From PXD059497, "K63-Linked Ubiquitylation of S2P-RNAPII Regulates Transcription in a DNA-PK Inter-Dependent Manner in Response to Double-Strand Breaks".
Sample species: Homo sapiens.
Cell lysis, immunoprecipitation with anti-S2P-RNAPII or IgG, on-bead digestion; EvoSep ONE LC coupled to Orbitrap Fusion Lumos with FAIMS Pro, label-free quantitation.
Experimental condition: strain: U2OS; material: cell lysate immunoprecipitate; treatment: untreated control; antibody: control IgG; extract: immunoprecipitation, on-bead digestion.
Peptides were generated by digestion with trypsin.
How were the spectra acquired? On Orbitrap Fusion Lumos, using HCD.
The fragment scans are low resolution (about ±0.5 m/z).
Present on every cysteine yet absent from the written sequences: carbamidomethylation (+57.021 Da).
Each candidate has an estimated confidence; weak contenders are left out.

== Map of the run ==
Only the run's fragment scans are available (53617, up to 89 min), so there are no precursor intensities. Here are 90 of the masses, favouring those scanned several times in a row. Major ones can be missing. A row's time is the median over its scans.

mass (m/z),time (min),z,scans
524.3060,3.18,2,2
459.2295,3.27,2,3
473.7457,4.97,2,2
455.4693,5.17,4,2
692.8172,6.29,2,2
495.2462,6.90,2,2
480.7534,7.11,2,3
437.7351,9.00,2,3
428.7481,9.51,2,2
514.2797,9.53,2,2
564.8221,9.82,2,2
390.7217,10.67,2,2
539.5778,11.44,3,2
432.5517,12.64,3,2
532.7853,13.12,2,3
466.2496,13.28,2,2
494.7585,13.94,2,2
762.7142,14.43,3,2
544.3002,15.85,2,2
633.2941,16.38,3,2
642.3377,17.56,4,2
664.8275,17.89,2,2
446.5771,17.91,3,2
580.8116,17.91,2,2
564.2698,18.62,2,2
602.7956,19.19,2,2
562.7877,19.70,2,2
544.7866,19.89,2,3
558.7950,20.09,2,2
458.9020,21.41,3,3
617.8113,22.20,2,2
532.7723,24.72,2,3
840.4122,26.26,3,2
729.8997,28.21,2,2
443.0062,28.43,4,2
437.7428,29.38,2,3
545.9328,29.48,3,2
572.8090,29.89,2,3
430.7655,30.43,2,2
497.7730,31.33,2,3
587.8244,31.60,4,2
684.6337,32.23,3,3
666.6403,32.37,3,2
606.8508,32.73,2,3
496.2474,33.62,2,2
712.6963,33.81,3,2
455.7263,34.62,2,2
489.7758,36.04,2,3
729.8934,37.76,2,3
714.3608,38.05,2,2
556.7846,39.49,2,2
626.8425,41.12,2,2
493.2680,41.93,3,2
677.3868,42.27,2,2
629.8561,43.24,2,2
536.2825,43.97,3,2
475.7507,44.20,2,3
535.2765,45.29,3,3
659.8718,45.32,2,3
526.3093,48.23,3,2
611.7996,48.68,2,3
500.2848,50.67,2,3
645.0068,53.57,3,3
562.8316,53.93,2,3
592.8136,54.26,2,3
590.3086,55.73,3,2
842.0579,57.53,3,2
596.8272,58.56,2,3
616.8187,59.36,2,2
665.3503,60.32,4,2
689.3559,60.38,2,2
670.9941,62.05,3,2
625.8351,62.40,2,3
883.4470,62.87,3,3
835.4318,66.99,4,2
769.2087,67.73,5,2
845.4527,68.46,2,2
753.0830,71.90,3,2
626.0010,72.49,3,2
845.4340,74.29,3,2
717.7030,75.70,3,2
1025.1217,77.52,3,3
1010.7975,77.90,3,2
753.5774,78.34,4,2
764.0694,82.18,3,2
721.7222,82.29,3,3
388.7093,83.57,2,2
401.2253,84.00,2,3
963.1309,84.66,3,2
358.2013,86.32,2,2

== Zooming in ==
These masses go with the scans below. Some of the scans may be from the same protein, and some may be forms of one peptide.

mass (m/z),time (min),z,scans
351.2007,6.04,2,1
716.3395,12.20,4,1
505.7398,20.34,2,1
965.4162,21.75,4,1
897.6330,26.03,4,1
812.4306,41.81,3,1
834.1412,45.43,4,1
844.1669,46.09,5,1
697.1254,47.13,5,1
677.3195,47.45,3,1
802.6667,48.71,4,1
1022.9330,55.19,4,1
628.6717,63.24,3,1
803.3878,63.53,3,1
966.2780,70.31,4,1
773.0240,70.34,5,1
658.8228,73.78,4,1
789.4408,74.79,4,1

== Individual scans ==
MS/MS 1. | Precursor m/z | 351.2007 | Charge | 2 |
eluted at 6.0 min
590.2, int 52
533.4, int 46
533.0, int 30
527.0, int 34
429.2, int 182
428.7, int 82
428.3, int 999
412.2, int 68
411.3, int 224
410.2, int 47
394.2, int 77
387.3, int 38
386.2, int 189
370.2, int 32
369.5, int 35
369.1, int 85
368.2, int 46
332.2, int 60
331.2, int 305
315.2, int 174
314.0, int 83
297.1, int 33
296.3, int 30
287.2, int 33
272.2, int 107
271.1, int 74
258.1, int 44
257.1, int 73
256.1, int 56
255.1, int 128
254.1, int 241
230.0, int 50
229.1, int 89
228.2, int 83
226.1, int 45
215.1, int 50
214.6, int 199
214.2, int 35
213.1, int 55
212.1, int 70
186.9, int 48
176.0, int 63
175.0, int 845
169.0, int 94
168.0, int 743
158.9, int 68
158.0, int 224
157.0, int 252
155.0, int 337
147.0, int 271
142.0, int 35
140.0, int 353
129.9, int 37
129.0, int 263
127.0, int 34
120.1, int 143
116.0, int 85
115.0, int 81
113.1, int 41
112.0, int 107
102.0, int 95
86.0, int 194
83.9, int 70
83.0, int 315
Suggested sequence: SSVPGVR (85%)
Fragment ions: 147.0: a2 | 157.0: b2-H2O | 175.0: b2 or y1 | 214.6: y4++ | 331.2: y3 | 411.3: y4-NH3 | 412.2: y4-NH3 isotope | 428.3: y4

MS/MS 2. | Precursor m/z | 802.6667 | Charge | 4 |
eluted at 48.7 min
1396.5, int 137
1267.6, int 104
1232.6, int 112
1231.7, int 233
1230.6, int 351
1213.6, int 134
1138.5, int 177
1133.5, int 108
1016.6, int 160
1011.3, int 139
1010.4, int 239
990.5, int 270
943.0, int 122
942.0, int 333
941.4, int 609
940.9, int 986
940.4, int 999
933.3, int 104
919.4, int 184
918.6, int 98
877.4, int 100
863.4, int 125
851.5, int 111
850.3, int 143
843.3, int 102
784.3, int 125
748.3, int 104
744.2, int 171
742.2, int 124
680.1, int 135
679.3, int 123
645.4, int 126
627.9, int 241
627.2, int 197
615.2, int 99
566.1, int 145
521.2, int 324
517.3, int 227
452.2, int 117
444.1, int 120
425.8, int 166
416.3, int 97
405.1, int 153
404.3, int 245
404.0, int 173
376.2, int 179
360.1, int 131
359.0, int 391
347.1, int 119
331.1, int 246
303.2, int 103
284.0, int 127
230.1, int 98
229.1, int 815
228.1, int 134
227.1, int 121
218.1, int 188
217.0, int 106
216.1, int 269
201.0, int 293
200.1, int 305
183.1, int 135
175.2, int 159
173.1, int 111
Suggested sequence: NIKPLLSTFSQVPGSENEKKCTLDQAFR (90%)
From: THO complex subunit 1 (THOC1, Q96FV9)
Fragment ions: 175.2: y1 | 200.1: a2 | 227.1: b4++ | 228.1: b2 | 376.2: y3-NH3 | 521.2: y4 | 566.1: b5 | 679.3: b6 | 742.2: b14++ | 850.3: y7 | 863.4: y14++ | 919.4: y24+++ | 940.4: y16++ | 1010.4: y8 | 1011.3: y8 isotope | 1138.5: y9 | 1230.6: b22++

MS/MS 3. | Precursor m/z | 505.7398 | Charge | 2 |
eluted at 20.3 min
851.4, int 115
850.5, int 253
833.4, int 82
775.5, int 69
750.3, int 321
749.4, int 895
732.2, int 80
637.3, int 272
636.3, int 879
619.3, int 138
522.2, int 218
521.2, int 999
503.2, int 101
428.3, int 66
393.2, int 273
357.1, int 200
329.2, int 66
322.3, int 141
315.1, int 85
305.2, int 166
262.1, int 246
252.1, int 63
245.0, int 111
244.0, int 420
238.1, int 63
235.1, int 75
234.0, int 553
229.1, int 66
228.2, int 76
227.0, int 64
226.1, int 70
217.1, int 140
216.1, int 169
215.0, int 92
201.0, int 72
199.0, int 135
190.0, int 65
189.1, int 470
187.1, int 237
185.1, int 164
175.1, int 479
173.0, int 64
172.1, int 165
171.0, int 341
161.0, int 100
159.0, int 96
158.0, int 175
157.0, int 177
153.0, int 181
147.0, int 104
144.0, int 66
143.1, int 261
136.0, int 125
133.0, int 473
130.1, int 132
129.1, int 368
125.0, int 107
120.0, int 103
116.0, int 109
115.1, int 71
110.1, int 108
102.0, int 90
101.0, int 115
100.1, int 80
Relative to scan 2, the neutral mass is about 2197.17 Da lighter. The peaks in common include that scan's y1, y4 and y7.
Suggested sequence: CTLDQAFR (99%)
From: THO complex subunit 1 (THOC1, Q96FV9)
Fragment ions: 120.0: imm(F) | 133.0: a1 | 157.0: y1-H2O | 175.1: y1 | 234.0: a2 | 244.0: b2-H2O | 262.1: b2 | 322.3: y2 | 357.1: b3-H2O | 393.2: y3 | 521.2: y4 | 522.2: y4 isotope | 619.3: y5-NH3 | 636.3: y5 | 637.3: y5 isotope | 749.4: y6 | 750.3: y6 isotope | 833.4: y7-NH3 | 850.5: y7 | 851.4: y7 isotope

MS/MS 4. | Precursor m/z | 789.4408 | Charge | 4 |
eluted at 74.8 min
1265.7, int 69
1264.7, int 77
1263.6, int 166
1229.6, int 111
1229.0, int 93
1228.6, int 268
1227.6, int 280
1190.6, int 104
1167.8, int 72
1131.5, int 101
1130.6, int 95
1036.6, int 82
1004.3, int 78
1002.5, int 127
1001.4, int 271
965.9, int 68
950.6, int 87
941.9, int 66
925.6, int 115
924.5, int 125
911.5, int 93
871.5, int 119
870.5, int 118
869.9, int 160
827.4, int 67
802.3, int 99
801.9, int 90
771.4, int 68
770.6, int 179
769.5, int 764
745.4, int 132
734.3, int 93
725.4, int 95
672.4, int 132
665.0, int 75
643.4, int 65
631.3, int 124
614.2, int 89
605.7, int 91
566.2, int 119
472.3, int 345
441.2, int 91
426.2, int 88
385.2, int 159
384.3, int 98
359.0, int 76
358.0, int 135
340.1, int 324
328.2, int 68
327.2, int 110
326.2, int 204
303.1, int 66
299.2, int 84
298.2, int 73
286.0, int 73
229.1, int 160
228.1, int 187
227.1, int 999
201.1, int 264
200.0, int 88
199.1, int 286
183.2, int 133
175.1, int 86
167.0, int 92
Suggested sequence: DIASKKPLLSPIPELPEVPEMTPSIPSIR (99%)
From: Cell division cycle-associated protein 2 (CDCA2, Q69YH5)
Fragment ions: 175.1: y1 | 201.1: a2 | 385.2: y7++ | 472.3: y4 | 614.2: y11++ | 672.4: y6 | 745.4: b14++ | 769.5: y7 | 770.6: y7 isotope | 802.3: b15++ | 870.5: y8 | 1001.4: y9 | 1002.5: y9 isotope | 1036.6: b10-NH3 | 1130.6: y10 | 1227.6: y11 | 1228.6: y11 isotope | 1263.6: b12 | 1264.7: b12 isotope

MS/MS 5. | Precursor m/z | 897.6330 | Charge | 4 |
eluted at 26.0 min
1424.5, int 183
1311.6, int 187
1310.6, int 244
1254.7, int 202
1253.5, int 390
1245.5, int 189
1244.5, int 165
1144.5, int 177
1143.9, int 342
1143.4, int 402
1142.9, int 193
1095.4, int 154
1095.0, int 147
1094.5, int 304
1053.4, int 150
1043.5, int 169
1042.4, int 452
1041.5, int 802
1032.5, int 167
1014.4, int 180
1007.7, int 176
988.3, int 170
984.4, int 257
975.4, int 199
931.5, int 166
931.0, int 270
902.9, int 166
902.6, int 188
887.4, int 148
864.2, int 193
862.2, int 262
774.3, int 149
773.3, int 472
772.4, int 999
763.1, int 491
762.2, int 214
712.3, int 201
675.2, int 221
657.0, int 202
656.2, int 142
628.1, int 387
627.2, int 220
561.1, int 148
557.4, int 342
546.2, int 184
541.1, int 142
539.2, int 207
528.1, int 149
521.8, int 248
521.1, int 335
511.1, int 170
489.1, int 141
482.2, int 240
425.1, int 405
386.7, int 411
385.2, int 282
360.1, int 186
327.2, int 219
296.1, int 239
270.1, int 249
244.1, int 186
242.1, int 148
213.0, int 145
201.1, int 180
Suggested sequence: GGGGDMAEPSEAGDAPPDDGPPGELGPDGPDGPEEKGR at M+1 (90%)
From: U1 small nuclear ribonucleoprotein 70 kDa (SNRNP70, P08621)
Fragment ions: 201.1: a4 | 360.1: y3 | 386.7: y7++ or b9++ | 489.1: y4 | 528.1: b7-H2O | 546.2: b7 | 627.2: y12++ | 675.2: b8 | 712.3: y14++ | 772.4: y7 | 773.3: y7 isotope | 887.4: y8 | 902.6: y18++ | 931.0: y19++ | 984.4: y9 | 988.3: b11 | 1014.4: y31+++ | 1041.5: y10 | 1042.4: y10 isotope | 1094.5: y22++ | 1143.4: y23++ | 1253.5: y12 | 1254.7: y12 isotope | 1310.6: y13 | 1311.6: y13 isotope

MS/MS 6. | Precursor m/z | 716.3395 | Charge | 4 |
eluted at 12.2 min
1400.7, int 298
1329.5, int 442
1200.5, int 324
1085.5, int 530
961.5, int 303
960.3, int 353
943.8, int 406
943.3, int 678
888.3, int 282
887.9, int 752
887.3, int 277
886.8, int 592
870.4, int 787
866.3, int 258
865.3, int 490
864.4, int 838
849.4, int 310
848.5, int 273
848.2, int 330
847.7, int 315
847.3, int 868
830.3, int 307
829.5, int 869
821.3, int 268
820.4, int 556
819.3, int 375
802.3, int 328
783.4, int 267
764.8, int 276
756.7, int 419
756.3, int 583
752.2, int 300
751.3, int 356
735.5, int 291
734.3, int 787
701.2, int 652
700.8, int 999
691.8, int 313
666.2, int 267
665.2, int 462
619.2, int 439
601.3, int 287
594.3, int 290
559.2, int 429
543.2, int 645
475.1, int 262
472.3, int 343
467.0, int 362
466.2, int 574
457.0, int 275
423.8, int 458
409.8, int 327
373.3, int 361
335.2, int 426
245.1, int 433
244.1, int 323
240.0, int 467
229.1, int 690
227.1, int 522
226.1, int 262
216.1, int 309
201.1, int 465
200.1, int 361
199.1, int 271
Suggested sequence: QDTKYDLILDEQAEDSKSSHSHTSK (99%)
From: Peptidyl-prolyl cis-trans isomerase-like 4 (PPIL4, Q8WUA2)
Fragment ions: 216.1: a2 | 226.1: b2-H2O | 244.1: b2 | 335.2: y3 | 472.3: y4 | 559.2: y5 | 594.3: b10-H2O++ | 601.3: y11++ | 665.2: y12++ or b17+++ | 700.8: y13++ | 751.3: b6 | 764.8: y14++ | 783.4: y7 | 829.5: y15++ | 864.4: b7 | 865.3: b7 isotope | 870.4: y8 | 886.8: y16++ | 943.3: y17++ | 1085.5: y10 | 1200.5: y11 | 1329.5: y12 | 1400.7: y13

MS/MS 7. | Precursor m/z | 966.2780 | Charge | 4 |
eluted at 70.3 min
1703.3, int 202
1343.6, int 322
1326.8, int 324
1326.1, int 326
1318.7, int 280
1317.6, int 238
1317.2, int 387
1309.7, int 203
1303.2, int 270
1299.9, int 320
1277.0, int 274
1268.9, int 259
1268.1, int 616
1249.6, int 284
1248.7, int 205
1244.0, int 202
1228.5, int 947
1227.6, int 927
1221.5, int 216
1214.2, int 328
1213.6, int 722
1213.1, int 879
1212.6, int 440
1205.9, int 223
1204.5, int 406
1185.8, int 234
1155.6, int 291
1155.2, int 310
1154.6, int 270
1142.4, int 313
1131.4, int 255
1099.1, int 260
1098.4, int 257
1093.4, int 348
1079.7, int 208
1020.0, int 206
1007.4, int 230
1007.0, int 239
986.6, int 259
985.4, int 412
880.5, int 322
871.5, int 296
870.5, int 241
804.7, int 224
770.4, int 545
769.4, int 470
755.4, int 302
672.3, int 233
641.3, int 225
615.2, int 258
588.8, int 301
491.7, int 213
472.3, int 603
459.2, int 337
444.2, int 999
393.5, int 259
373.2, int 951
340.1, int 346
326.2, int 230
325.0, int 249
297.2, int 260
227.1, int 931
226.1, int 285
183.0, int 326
Suggested sequence: SLYGERDIASKKPLLSPIPELPEVPEMTPSIPSIR at M+2 (90%)
From: Cell division cycle-associated protein 2 (CDCA2, Q69YH5)
Fragment ions: 472.3: y4 | 672.3: y6 | 769.4: y7 | 770.4: b21+++ | 870.5: y8 | 985.4: b18++ | 1098.4: b20++ | 1154.6: b21++ | 1227.6: y11 | 1268.1: b23++ | 1309.7: y12-NH3 | 1317.2: b24++ | 1326.8: y12

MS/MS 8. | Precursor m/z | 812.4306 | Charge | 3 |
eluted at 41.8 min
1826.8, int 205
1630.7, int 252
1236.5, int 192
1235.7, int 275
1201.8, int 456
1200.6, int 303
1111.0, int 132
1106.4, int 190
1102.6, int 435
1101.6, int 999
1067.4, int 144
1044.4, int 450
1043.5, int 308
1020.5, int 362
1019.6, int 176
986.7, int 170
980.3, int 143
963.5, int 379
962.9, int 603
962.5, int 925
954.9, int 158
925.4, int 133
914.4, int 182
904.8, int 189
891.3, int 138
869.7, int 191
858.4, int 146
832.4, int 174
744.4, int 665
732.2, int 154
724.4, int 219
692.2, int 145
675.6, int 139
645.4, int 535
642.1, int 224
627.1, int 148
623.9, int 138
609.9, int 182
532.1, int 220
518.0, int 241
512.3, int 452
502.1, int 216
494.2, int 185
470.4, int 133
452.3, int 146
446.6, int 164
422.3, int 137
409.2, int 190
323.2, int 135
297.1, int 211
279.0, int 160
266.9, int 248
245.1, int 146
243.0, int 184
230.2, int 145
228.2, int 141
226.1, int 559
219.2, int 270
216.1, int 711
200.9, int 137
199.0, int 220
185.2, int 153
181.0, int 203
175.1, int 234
Suggested sequence: SQPKAPPVDDAEVDELVLQTKR (99%)
From: Tyrosine-protein kinase BAZ1B (BAZ1B, Q9UIG0)
Fragment ions: 175.1: y1 | 199.0: b2-NH3 | 216.1: b2 | 266.9: y4++ | 323.2: y5++ | 494.2: b5-H2O | 512.3: b5 | 642.1: y17+++ | 645.4: y5 | 744.4: y6 | 914.4: y16++ | 962.5: y17++ | 1067.4: b20++ | 1101.6: y9 | 1102.6: y9 isotope | 1106.4: b11 | 1111.0: y20++ | 1200.6: y10 | 1235.7: b12 | 1236.5: b12 isotope | 1630.7: y14 | 1826.8: y16

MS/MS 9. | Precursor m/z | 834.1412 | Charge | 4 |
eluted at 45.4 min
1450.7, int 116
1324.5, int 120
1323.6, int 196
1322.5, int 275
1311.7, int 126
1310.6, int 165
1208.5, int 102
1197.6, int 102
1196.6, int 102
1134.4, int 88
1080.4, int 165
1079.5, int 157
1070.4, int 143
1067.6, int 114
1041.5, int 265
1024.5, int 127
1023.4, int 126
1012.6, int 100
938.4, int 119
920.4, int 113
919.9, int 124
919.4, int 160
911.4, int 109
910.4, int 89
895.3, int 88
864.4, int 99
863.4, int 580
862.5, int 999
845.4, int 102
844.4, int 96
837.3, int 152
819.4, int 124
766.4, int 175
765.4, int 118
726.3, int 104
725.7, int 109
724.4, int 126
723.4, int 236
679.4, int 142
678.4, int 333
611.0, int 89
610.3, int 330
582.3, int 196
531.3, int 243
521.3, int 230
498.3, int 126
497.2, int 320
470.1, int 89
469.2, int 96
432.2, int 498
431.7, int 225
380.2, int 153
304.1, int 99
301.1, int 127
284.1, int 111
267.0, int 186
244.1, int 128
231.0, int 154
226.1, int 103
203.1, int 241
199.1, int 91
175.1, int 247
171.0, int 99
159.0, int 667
Suggested sequence: MVEHILNTEENWNSWKNEGCPSFVKER (99%)
From: THO complex subunit 1 (THOC1, Q96FV9)
Fragment ions: 159.0: imm(W) | 175.1: y1 | 203.1: a2 | 231.0: b2 | 304.1: y2 | 431.7: y7++ | 432.2: y3 | 469.2: a4 | 497.2: b4 | 498.3: b4 isotope | 531.3: y4 | 610.3: b5 | 678.4: y5 | 679.4: y5 isotope | 723.4: b6 | 724.4: b6 isotope | 765.4: y6 | 819.4: b7-H2O or y13++ | 837.3: b7 | 845.4: y7-NH3 | 862.5: y7 | 863.4: y7 isotope | 910.4: y15-H2O++ or a8 | 919.4: y15++ | 938.4: b8 | 1012.6: y16++ | 1067.6: b9 | 1079.5: y9 | 1196.6: b10 | 1208.5: y10 | 1310.6: b11 | 1311.7: b11 isotope | 1322.5: y11 | 1323.6: y11 isotope | 1450.7: y12

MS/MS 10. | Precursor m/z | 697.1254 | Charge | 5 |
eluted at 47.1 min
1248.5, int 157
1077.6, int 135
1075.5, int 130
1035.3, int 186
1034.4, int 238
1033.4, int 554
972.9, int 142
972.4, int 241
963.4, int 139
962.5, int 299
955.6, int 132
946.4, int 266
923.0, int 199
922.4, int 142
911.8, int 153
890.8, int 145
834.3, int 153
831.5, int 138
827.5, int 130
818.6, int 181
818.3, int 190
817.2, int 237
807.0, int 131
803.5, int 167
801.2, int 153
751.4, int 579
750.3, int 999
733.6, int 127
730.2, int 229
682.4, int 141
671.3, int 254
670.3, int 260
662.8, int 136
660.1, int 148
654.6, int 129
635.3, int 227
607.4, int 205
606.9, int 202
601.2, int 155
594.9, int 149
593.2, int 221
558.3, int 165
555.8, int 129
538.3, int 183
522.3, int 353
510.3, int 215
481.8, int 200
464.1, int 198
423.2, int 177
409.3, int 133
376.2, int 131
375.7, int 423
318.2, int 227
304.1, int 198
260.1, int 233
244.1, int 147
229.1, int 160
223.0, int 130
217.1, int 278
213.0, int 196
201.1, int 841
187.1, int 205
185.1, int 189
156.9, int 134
Suggested sequence: DLLRHDPDLHMHQGYDKYDVSEFCSYIK (99%)
From: Cell division cycle-associated protein 2 (CDCA2, Q69YH5)
Fragment ions: 201.1: a2 | 229.1: b2 | 260.1: y2 | 318.2: b5++ | 375.7: b6++ | 409.3: y6++ | 423.2: y3 | 481.8: b8++ | 510.3: y4 | 538.3: b9++ | 606.9: b10++ | 635.3: b5 | 670.3: y5 | 750.3: b6 | 751.4: b6 isotope | 817.2: y6 or b20+++ | 827.5: y13++ | 946.4: y7 | 962.5: b8 | 963.4: b8 isotope | 972.4: b16++ | 1033.4: y8 | 1034.4: y8 isotope | 1075.5: b9

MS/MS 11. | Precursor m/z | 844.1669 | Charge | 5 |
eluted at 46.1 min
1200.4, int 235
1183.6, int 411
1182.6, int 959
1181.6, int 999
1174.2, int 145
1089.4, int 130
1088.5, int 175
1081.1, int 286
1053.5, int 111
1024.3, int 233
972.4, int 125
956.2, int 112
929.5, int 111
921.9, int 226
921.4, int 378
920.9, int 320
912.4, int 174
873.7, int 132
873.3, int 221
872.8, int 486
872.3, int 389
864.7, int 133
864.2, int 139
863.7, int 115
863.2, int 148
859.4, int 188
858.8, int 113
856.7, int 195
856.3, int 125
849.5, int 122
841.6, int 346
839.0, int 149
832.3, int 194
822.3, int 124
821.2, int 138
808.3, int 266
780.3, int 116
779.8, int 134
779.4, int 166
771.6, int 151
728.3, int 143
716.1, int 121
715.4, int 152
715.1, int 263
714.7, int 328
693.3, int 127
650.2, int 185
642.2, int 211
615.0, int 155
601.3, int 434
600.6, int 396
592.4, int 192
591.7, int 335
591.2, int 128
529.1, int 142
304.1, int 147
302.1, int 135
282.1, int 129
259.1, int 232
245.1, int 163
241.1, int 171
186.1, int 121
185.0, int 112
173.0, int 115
Suggested sequence: HTEDREEGMDVEEGEMGDEEAPTTCSIPIDYNLYRK at M+1 (85%)
From: THO complex subunit 1 (THOC1, Q96FV9)
Fragment ions: 591.2: y9++ | 600.6: b10++ | 650.2: b11++ | 693.3: y5 | 714.7: b12++ | 771.6: y12++ | 779.4: b13++ | 856.3: y6 | 858.8: b23+++ | 872.3: b15++ or y14++ | 921.4: y15++ | 1024.3: b18++ | 1088.5: b19++ or y28+++ | 1181.6: y9 | 1200.4: b10

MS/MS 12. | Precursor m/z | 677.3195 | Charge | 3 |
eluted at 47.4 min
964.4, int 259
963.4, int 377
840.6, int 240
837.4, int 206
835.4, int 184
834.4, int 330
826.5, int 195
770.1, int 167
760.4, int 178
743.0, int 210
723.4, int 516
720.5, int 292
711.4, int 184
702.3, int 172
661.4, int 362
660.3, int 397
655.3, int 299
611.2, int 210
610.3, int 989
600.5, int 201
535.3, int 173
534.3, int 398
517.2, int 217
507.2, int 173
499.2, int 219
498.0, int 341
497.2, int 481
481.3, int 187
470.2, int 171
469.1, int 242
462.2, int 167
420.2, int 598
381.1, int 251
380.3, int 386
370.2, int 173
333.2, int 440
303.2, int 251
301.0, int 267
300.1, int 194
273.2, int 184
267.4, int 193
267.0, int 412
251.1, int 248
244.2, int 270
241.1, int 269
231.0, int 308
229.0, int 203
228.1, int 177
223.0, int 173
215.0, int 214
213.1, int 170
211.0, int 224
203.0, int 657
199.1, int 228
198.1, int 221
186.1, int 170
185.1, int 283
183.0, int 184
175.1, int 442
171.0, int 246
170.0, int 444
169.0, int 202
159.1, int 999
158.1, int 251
Relative to scan 9, the neutral mass is about 1303.60 Da lighter. Recurring here: scan 9's b2, b4, b5, b6 and b7.
Suggested sequence: MVEHILNTEENWNSWK (99%)
From: THO complex subunit 1 (THOC1, Q96FV9)
Fragment ions: 159.1: imm(W) | 203.0: a2 | 213.1: b2-H2O | 231.0: b2 | 333.2: y2 | 420.2: y3 | 497.2: b4 | 517.2: y4-NH3 | 534.3: y4 | 535.3: y4 isotope | 610.3: b5 | 611.2: b5 isotope | 723.4: b6 | 834.4: y6 | 835.4: y6 isotope | 837.4: b7 | 963.4: y7 | 964.4: y7 isotope

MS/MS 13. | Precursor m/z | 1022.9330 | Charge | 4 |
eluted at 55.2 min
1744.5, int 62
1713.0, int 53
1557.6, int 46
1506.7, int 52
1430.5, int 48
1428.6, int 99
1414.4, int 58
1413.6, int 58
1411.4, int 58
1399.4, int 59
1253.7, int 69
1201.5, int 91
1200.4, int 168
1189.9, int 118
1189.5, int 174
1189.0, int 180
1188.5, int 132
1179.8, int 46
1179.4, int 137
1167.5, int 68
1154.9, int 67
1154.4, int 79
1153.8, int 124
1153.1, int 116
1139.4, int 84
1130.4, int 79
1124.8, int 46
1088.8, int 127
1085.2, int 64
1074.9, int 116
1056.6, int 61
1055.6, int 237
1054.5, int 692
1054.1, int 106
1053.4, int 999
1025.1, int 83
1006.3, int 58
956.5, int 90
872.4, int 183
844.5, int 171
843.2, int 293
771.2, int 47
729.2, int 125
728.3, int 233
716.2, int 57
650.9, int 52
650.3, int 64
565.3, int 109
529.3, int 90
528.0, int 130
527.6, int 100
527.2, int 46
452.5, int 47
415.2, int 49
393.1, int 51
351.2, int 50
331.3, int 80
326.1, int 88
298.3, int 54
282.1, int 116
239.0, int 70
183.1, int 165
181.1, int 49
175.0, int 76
Suggested sequence: HTEDREEGMDVEEGEMGDEEAPTTCSIPIDYNLYR at M+1 (40%)
From: THO complex subunit 1 (THOC1, Q96FV9), if the peptide is right
Fragment ions: 175.0: y1 | 239.0: b2 | 527.2: y8++ | 565.3: y4 | 650.3: b11++ | 728.3: y5 | 729.2: y5 isotope | 843.2: y6 | 872.4: b15++ | 956.5: y7 | 1053.4: y8 | 1085.2: b9 | 1088.8: b19++ | 1153.1: b20++ | 1179.4: b21-H2O++ | 1188.5: b21++ | 1200.4: b10 | 1201.5: b10 isotope | 1253.7: y10 | 1411.4: b12-NH3 | 1413.6: y11 | 1414.4: y11 isotope | 1428.6: b12 | 1557.6: b13 | 1713.0: y14

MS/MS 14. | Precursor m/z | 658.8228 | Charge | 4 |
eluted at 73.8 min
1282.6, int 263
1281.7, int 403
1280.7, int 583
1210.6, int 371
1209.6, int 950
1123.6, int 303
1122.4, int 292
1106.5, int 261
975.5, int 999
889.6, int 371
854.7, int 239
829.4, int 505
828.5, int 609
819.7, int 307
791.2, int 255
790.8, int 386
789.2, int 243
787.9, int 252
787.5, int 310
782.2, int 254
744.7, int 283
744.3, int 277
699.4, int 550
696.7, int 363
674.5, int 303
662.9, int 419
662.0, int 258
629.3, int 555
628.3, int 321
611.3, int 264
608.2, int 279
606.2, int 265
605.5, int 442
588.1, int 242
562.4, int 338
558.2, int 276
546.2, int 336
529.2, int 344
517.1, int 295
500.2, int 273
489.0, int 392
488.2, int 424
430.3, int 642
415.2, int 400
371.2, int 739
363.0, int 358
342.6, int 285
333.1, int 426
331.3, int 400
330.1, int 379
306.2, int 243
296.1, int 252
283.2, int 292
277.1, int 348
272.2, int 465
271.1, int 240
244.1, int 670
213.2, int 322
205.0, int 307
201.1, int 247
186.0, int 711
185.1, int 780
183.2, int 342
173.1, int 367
Suggested sequence: GGESIFGQLYGDQASFFEAEKVPR (99%)
From: Peptidyl-prolyl cis-trans isomerase-like 4 (PPIL4, Q8WUA2)
Fragment ions: 244.1: b3 | 272.2: y2 | 331.3: b4 | 371.2: y3 | 605.5: y10++ | 611.3: y5-NH3 | 628.3: y5 | 699.4: y6 | 790.8: y14++ | 828.5: y7 | 975.5: y8 | 1122.4: b21-H2O++ or y9 | 1209.6: y10 | 1210.6: y10 isotope | 1280.7: y11 | 1281.7: y11 isotope

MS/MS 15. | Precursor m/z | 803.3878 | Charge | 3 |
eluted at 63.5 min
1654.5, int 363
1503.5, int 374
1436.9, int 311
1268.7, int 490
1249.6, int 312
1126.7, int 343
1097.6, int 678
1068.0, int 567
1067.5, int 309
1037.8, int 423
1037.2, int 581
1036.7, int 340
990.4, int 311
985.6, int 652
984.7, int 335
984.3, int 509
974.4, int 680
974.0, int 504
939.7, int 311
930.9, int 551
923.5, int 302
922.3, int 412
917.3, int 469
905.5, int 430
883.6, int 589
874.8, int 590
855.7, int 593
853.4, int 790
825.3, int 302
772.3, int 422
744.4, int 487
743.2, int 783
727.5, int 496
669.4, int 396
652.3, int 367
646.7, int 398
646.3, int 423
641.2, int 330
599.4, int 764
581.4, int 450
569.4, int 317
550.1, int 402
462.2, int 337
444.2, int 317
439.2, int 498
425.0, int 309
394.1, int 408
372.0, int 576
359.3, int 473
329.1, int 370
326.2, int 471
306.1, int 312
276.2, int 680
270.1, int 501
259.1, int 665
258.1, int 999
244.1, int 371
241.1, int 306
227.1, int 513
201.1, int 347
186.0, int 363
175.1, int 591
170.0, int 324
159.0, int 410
Suggested sequence: KFWSLQDYFRNPVQCYEK (99%)
From: THO complex subunit 1 (THOC1, Q96FV9)
Fragment ions: 159.0: imm(W) | 276.2: y2 or b2 | 439.2: y3 | 462.2: b3 | 599.4: y4 | 727.5: y5 | 905.5: b7 or b14++ | 923.5: y7 | 930.9: y14++ | 974.4: y15++ | 985.6: b15++ | 1067.5: y16++ or b16++

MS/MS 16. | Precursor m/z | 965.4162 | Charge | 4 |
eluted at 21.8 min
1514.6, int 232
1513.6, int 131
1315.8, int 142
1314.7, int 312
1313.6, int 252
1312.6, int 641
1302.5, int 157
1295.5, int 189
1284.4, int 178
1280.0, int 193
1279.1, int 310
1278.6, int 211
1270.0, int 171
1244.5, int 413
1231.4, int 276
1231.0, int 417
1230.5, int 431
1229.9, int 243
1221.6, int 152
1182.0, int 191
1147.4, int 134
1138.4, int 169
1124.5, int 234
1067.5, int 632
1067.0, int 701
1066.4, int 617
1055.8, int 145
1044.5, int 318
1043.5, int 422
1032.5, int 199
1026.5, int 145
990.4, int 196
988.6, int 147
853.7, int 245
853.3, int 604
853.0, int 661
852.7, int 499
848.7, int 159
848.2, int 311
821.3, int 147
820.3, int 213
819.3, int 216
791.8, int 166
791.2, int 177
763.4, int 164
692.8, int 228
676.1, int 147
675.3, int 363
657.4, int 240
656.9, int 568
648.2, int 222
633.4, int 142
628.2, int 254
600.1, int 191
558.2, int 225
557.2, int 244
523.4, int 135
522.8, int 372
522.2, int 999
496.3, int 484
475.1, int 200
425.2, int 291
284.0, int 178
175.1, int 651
Suggested sequence: GGGGDMAEPSEAGDAPPDDGPPGELGPDGPDGPEEKGRDR at M+1 (90%)
From: U1 small nuclear ribonucleoprotein 70 kDa (SNRNP70, P08621)
Fragment ions: 175.1: y1 | 475.1: b6 | 522.2: y9++ | 656.9: y12++ | 675.3: b8 | 676.1: b8 isotope | 791.2: y15++ | 848.2: y16++ | 853.0: y25+++ | 1026.5: y9-NH3 | 1043.5: y9 | 1044.5: y9 isotope | 1067.0: y21++ | 1124.5: y22++ | 1182.0: y23++ | 1230.5: y24++ | 1270.0: y25-NH3++ or y25-H2O++ | 1279.1: y25++ | 1284.4: b15-H2O | 1295.5: y12-NH3 | 1302.5: b15 or b29++ | 1312.6: y12 | 1313.6: y12 isotope

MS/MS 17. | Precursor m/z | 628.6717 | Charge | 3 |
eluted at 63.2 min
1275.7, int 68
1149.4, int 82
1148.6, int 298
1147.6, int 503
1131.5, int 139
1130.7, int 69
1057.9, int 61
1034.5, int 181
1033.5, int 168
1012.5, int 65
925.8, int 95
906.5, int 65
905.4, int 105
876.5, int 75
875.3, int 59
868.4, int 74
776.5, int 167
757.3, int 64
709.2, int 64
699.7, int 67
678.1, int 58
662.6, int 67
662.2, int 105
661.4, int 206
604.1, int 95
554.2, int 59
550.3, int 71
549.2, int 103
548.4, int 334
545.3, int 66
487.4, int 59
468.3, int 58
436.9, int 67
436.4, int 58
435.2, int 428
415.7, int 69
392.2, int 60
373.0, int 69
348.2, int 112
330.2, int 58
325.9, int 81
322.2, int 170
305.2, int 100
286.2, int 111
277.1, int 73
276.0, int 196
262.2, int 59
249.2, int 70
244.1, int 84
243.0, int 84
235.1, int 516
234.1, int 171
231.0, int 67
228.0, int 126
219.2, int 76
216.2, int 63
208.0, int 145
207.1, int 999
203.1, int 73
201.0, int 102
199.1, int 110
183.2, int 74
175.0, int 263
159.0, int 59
Suggested sequence: AYINFKNQEDIILFR (99%)
From: Regulator of nonsense transcripts 3B (UPF3B, Q9BZI7)
Fragment ions: 175.0: y1 | 207.1: a2 | 235.1: b2 | 305.2: b5++ or y2-NH3 | 322.2: y2 | 330.2: b3-H2O | 348.2: b3 | 435.2: y3 | 436.4: y3 isotope | 548.4: y4 | 549.2: y4 isotope | 661.4: y5 | 662.2: y5 isotope | 776.5: y6 | 905.4: y7 | 906.5: y7 isotope | 1033.5: y8 | 1147.6: y9 | 1148.6: y9 isotope | 1275.7: y10

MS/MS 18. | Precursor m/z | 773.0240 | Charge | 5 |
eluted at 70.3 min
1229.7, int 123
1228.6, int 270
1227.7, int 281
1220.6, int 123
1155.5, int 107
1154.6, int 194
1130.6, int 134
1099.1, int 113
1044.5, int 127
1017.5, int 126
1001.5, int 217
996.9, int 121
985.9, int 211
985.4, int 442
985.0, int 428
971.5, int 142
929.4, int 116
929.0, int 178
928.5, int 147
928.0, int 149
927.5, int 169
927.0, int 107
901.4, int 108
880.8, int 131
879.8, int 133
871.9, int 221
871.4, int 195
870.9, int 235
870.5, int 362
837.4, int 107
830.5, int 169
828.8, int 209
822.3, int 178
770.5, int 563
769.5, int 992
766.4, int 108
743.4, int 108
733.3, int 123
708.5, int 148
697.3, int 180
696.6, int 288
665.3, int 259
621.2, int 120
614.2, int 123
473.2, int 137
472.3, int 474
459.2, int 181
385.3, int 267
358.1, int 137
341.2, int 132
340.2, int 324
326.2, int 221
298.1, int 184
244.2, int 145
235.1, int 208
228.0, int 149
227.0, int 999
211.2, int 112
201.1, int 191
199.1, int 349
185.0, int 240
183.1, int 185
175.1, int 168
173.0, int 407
Suggested sequence: SLYGERDIASKKPLLSPIPELPEVPEMTPSIPSIR at M+1 (90%)
From: Cell division cycle-associated protein 2 (CDCA2, Q69YH5)
Fragment ions: 173.0: a2 | 175.1: y1 | 183.1: b2-H2O | 201.1: b2 | 385.3: y7++ | 472.3: y4 | 473.2: y4 isotope | 769.5: y7 | 770.5: y7 isotope | 870.5: y8 | 929.0: b17++ | 985.4: b18++ | 1001.5: y9 | 1130.6: y10 | 1154.6: b21++ | 1220.6: b11 | 1227.7: y11 | 1228.6: y11 isotope

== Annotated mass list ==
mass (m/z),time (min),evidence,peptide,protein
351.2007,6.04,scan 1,SSVPGVR,-
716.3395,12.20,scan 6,QDTKYDLILDEQAEDSKSSHSHTSK,PPIL4
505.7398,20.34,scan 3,CTLDQAFR,THOC1
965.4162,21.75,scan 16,GGGGDMAEPSEAGDAPPDDGPPGELGPDGPDGPEEKGRDR at M+1,SNRNP70
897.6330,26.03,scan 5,GGGGDMAEPSEAGDAPPDDGPPGELGPDGPDGPEEKGR at M+1,SNRNP70
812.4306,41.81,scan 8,SQPKAPPVDDAEVDELVLQTKR,BAZ1B
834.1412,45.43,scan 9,MVEHILNTEENWNSWKNEGCPSFVKER,THOC1
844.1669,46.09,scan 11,HTEDREEGMDVEEGEMGDEEAPTTCSIPIDYNLYRK at M+1,THOC1
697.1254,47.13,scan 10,DLLRHDPDLHMHQGYDKYDVSEFCSYIK,CDCA2
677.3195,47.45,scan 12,MVEHILNTEENWNSWK,THOC1
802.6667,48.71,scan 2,NIKPLLSTFSQVPGSENEKKCTLDQAFR,THOC1
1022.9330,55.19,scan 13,HTEDREEGMDVEEGEMGDEEAPTTCSIPIDYNLYR at M+1 (only a guess),"THOC1, if the peptide is right"
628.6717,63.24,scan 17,AYINFKNQEDIILFR,UPF3B
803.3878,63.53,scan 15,KFWSLQDYFRNPVQCYEK,THOC1
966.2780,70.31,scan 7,SLYGERDIASKKPLLSPIPELPEVPEMTPSIPSIR at M+2,CDCA2
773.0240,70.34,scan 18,SLYGERDIASKKPLLSPIPELPEVPEMTPSIPSIR at M+1,CDCA2
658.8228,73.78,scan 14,GGESIFGQLYGDQASFFEAEKVPR,PPIL4
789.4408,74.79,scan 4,DIASKKPLLSPIPELPEVPEMTPSIPSIR,CDCA2

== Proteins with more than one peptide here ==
- Scans 2, 3, 9, 11, 12 and 15: 6 peptides of THO complex subunit 1 (THOC1, Q96FV9). These scans cover residues 29-56, 202-254 and 377-403 of its 657 residues. Scan 13 may belong here too.
- Scans 4, 7, 10 and 18: 3 peptides of Cell division cycle-associated protein 2 (CDCA2, Q69YH5). These scans cover residues 576-610 and 637-664 of its 1023 residues.
- Scans 5 and 16: 2 peptides of U1 small nuclear ribonucleoprotein 70 kDa (SNRNP70, P08621). These scans cover residues 311-350 of its 437 residues.
- Scans 6 and 14: 2 peptides of Peptidyl-prolyl cis-trans isomerase-like 4 (PPIL4, Q8WUA2). These scans cover residues 62-85 and 359-383 of its 492 residues.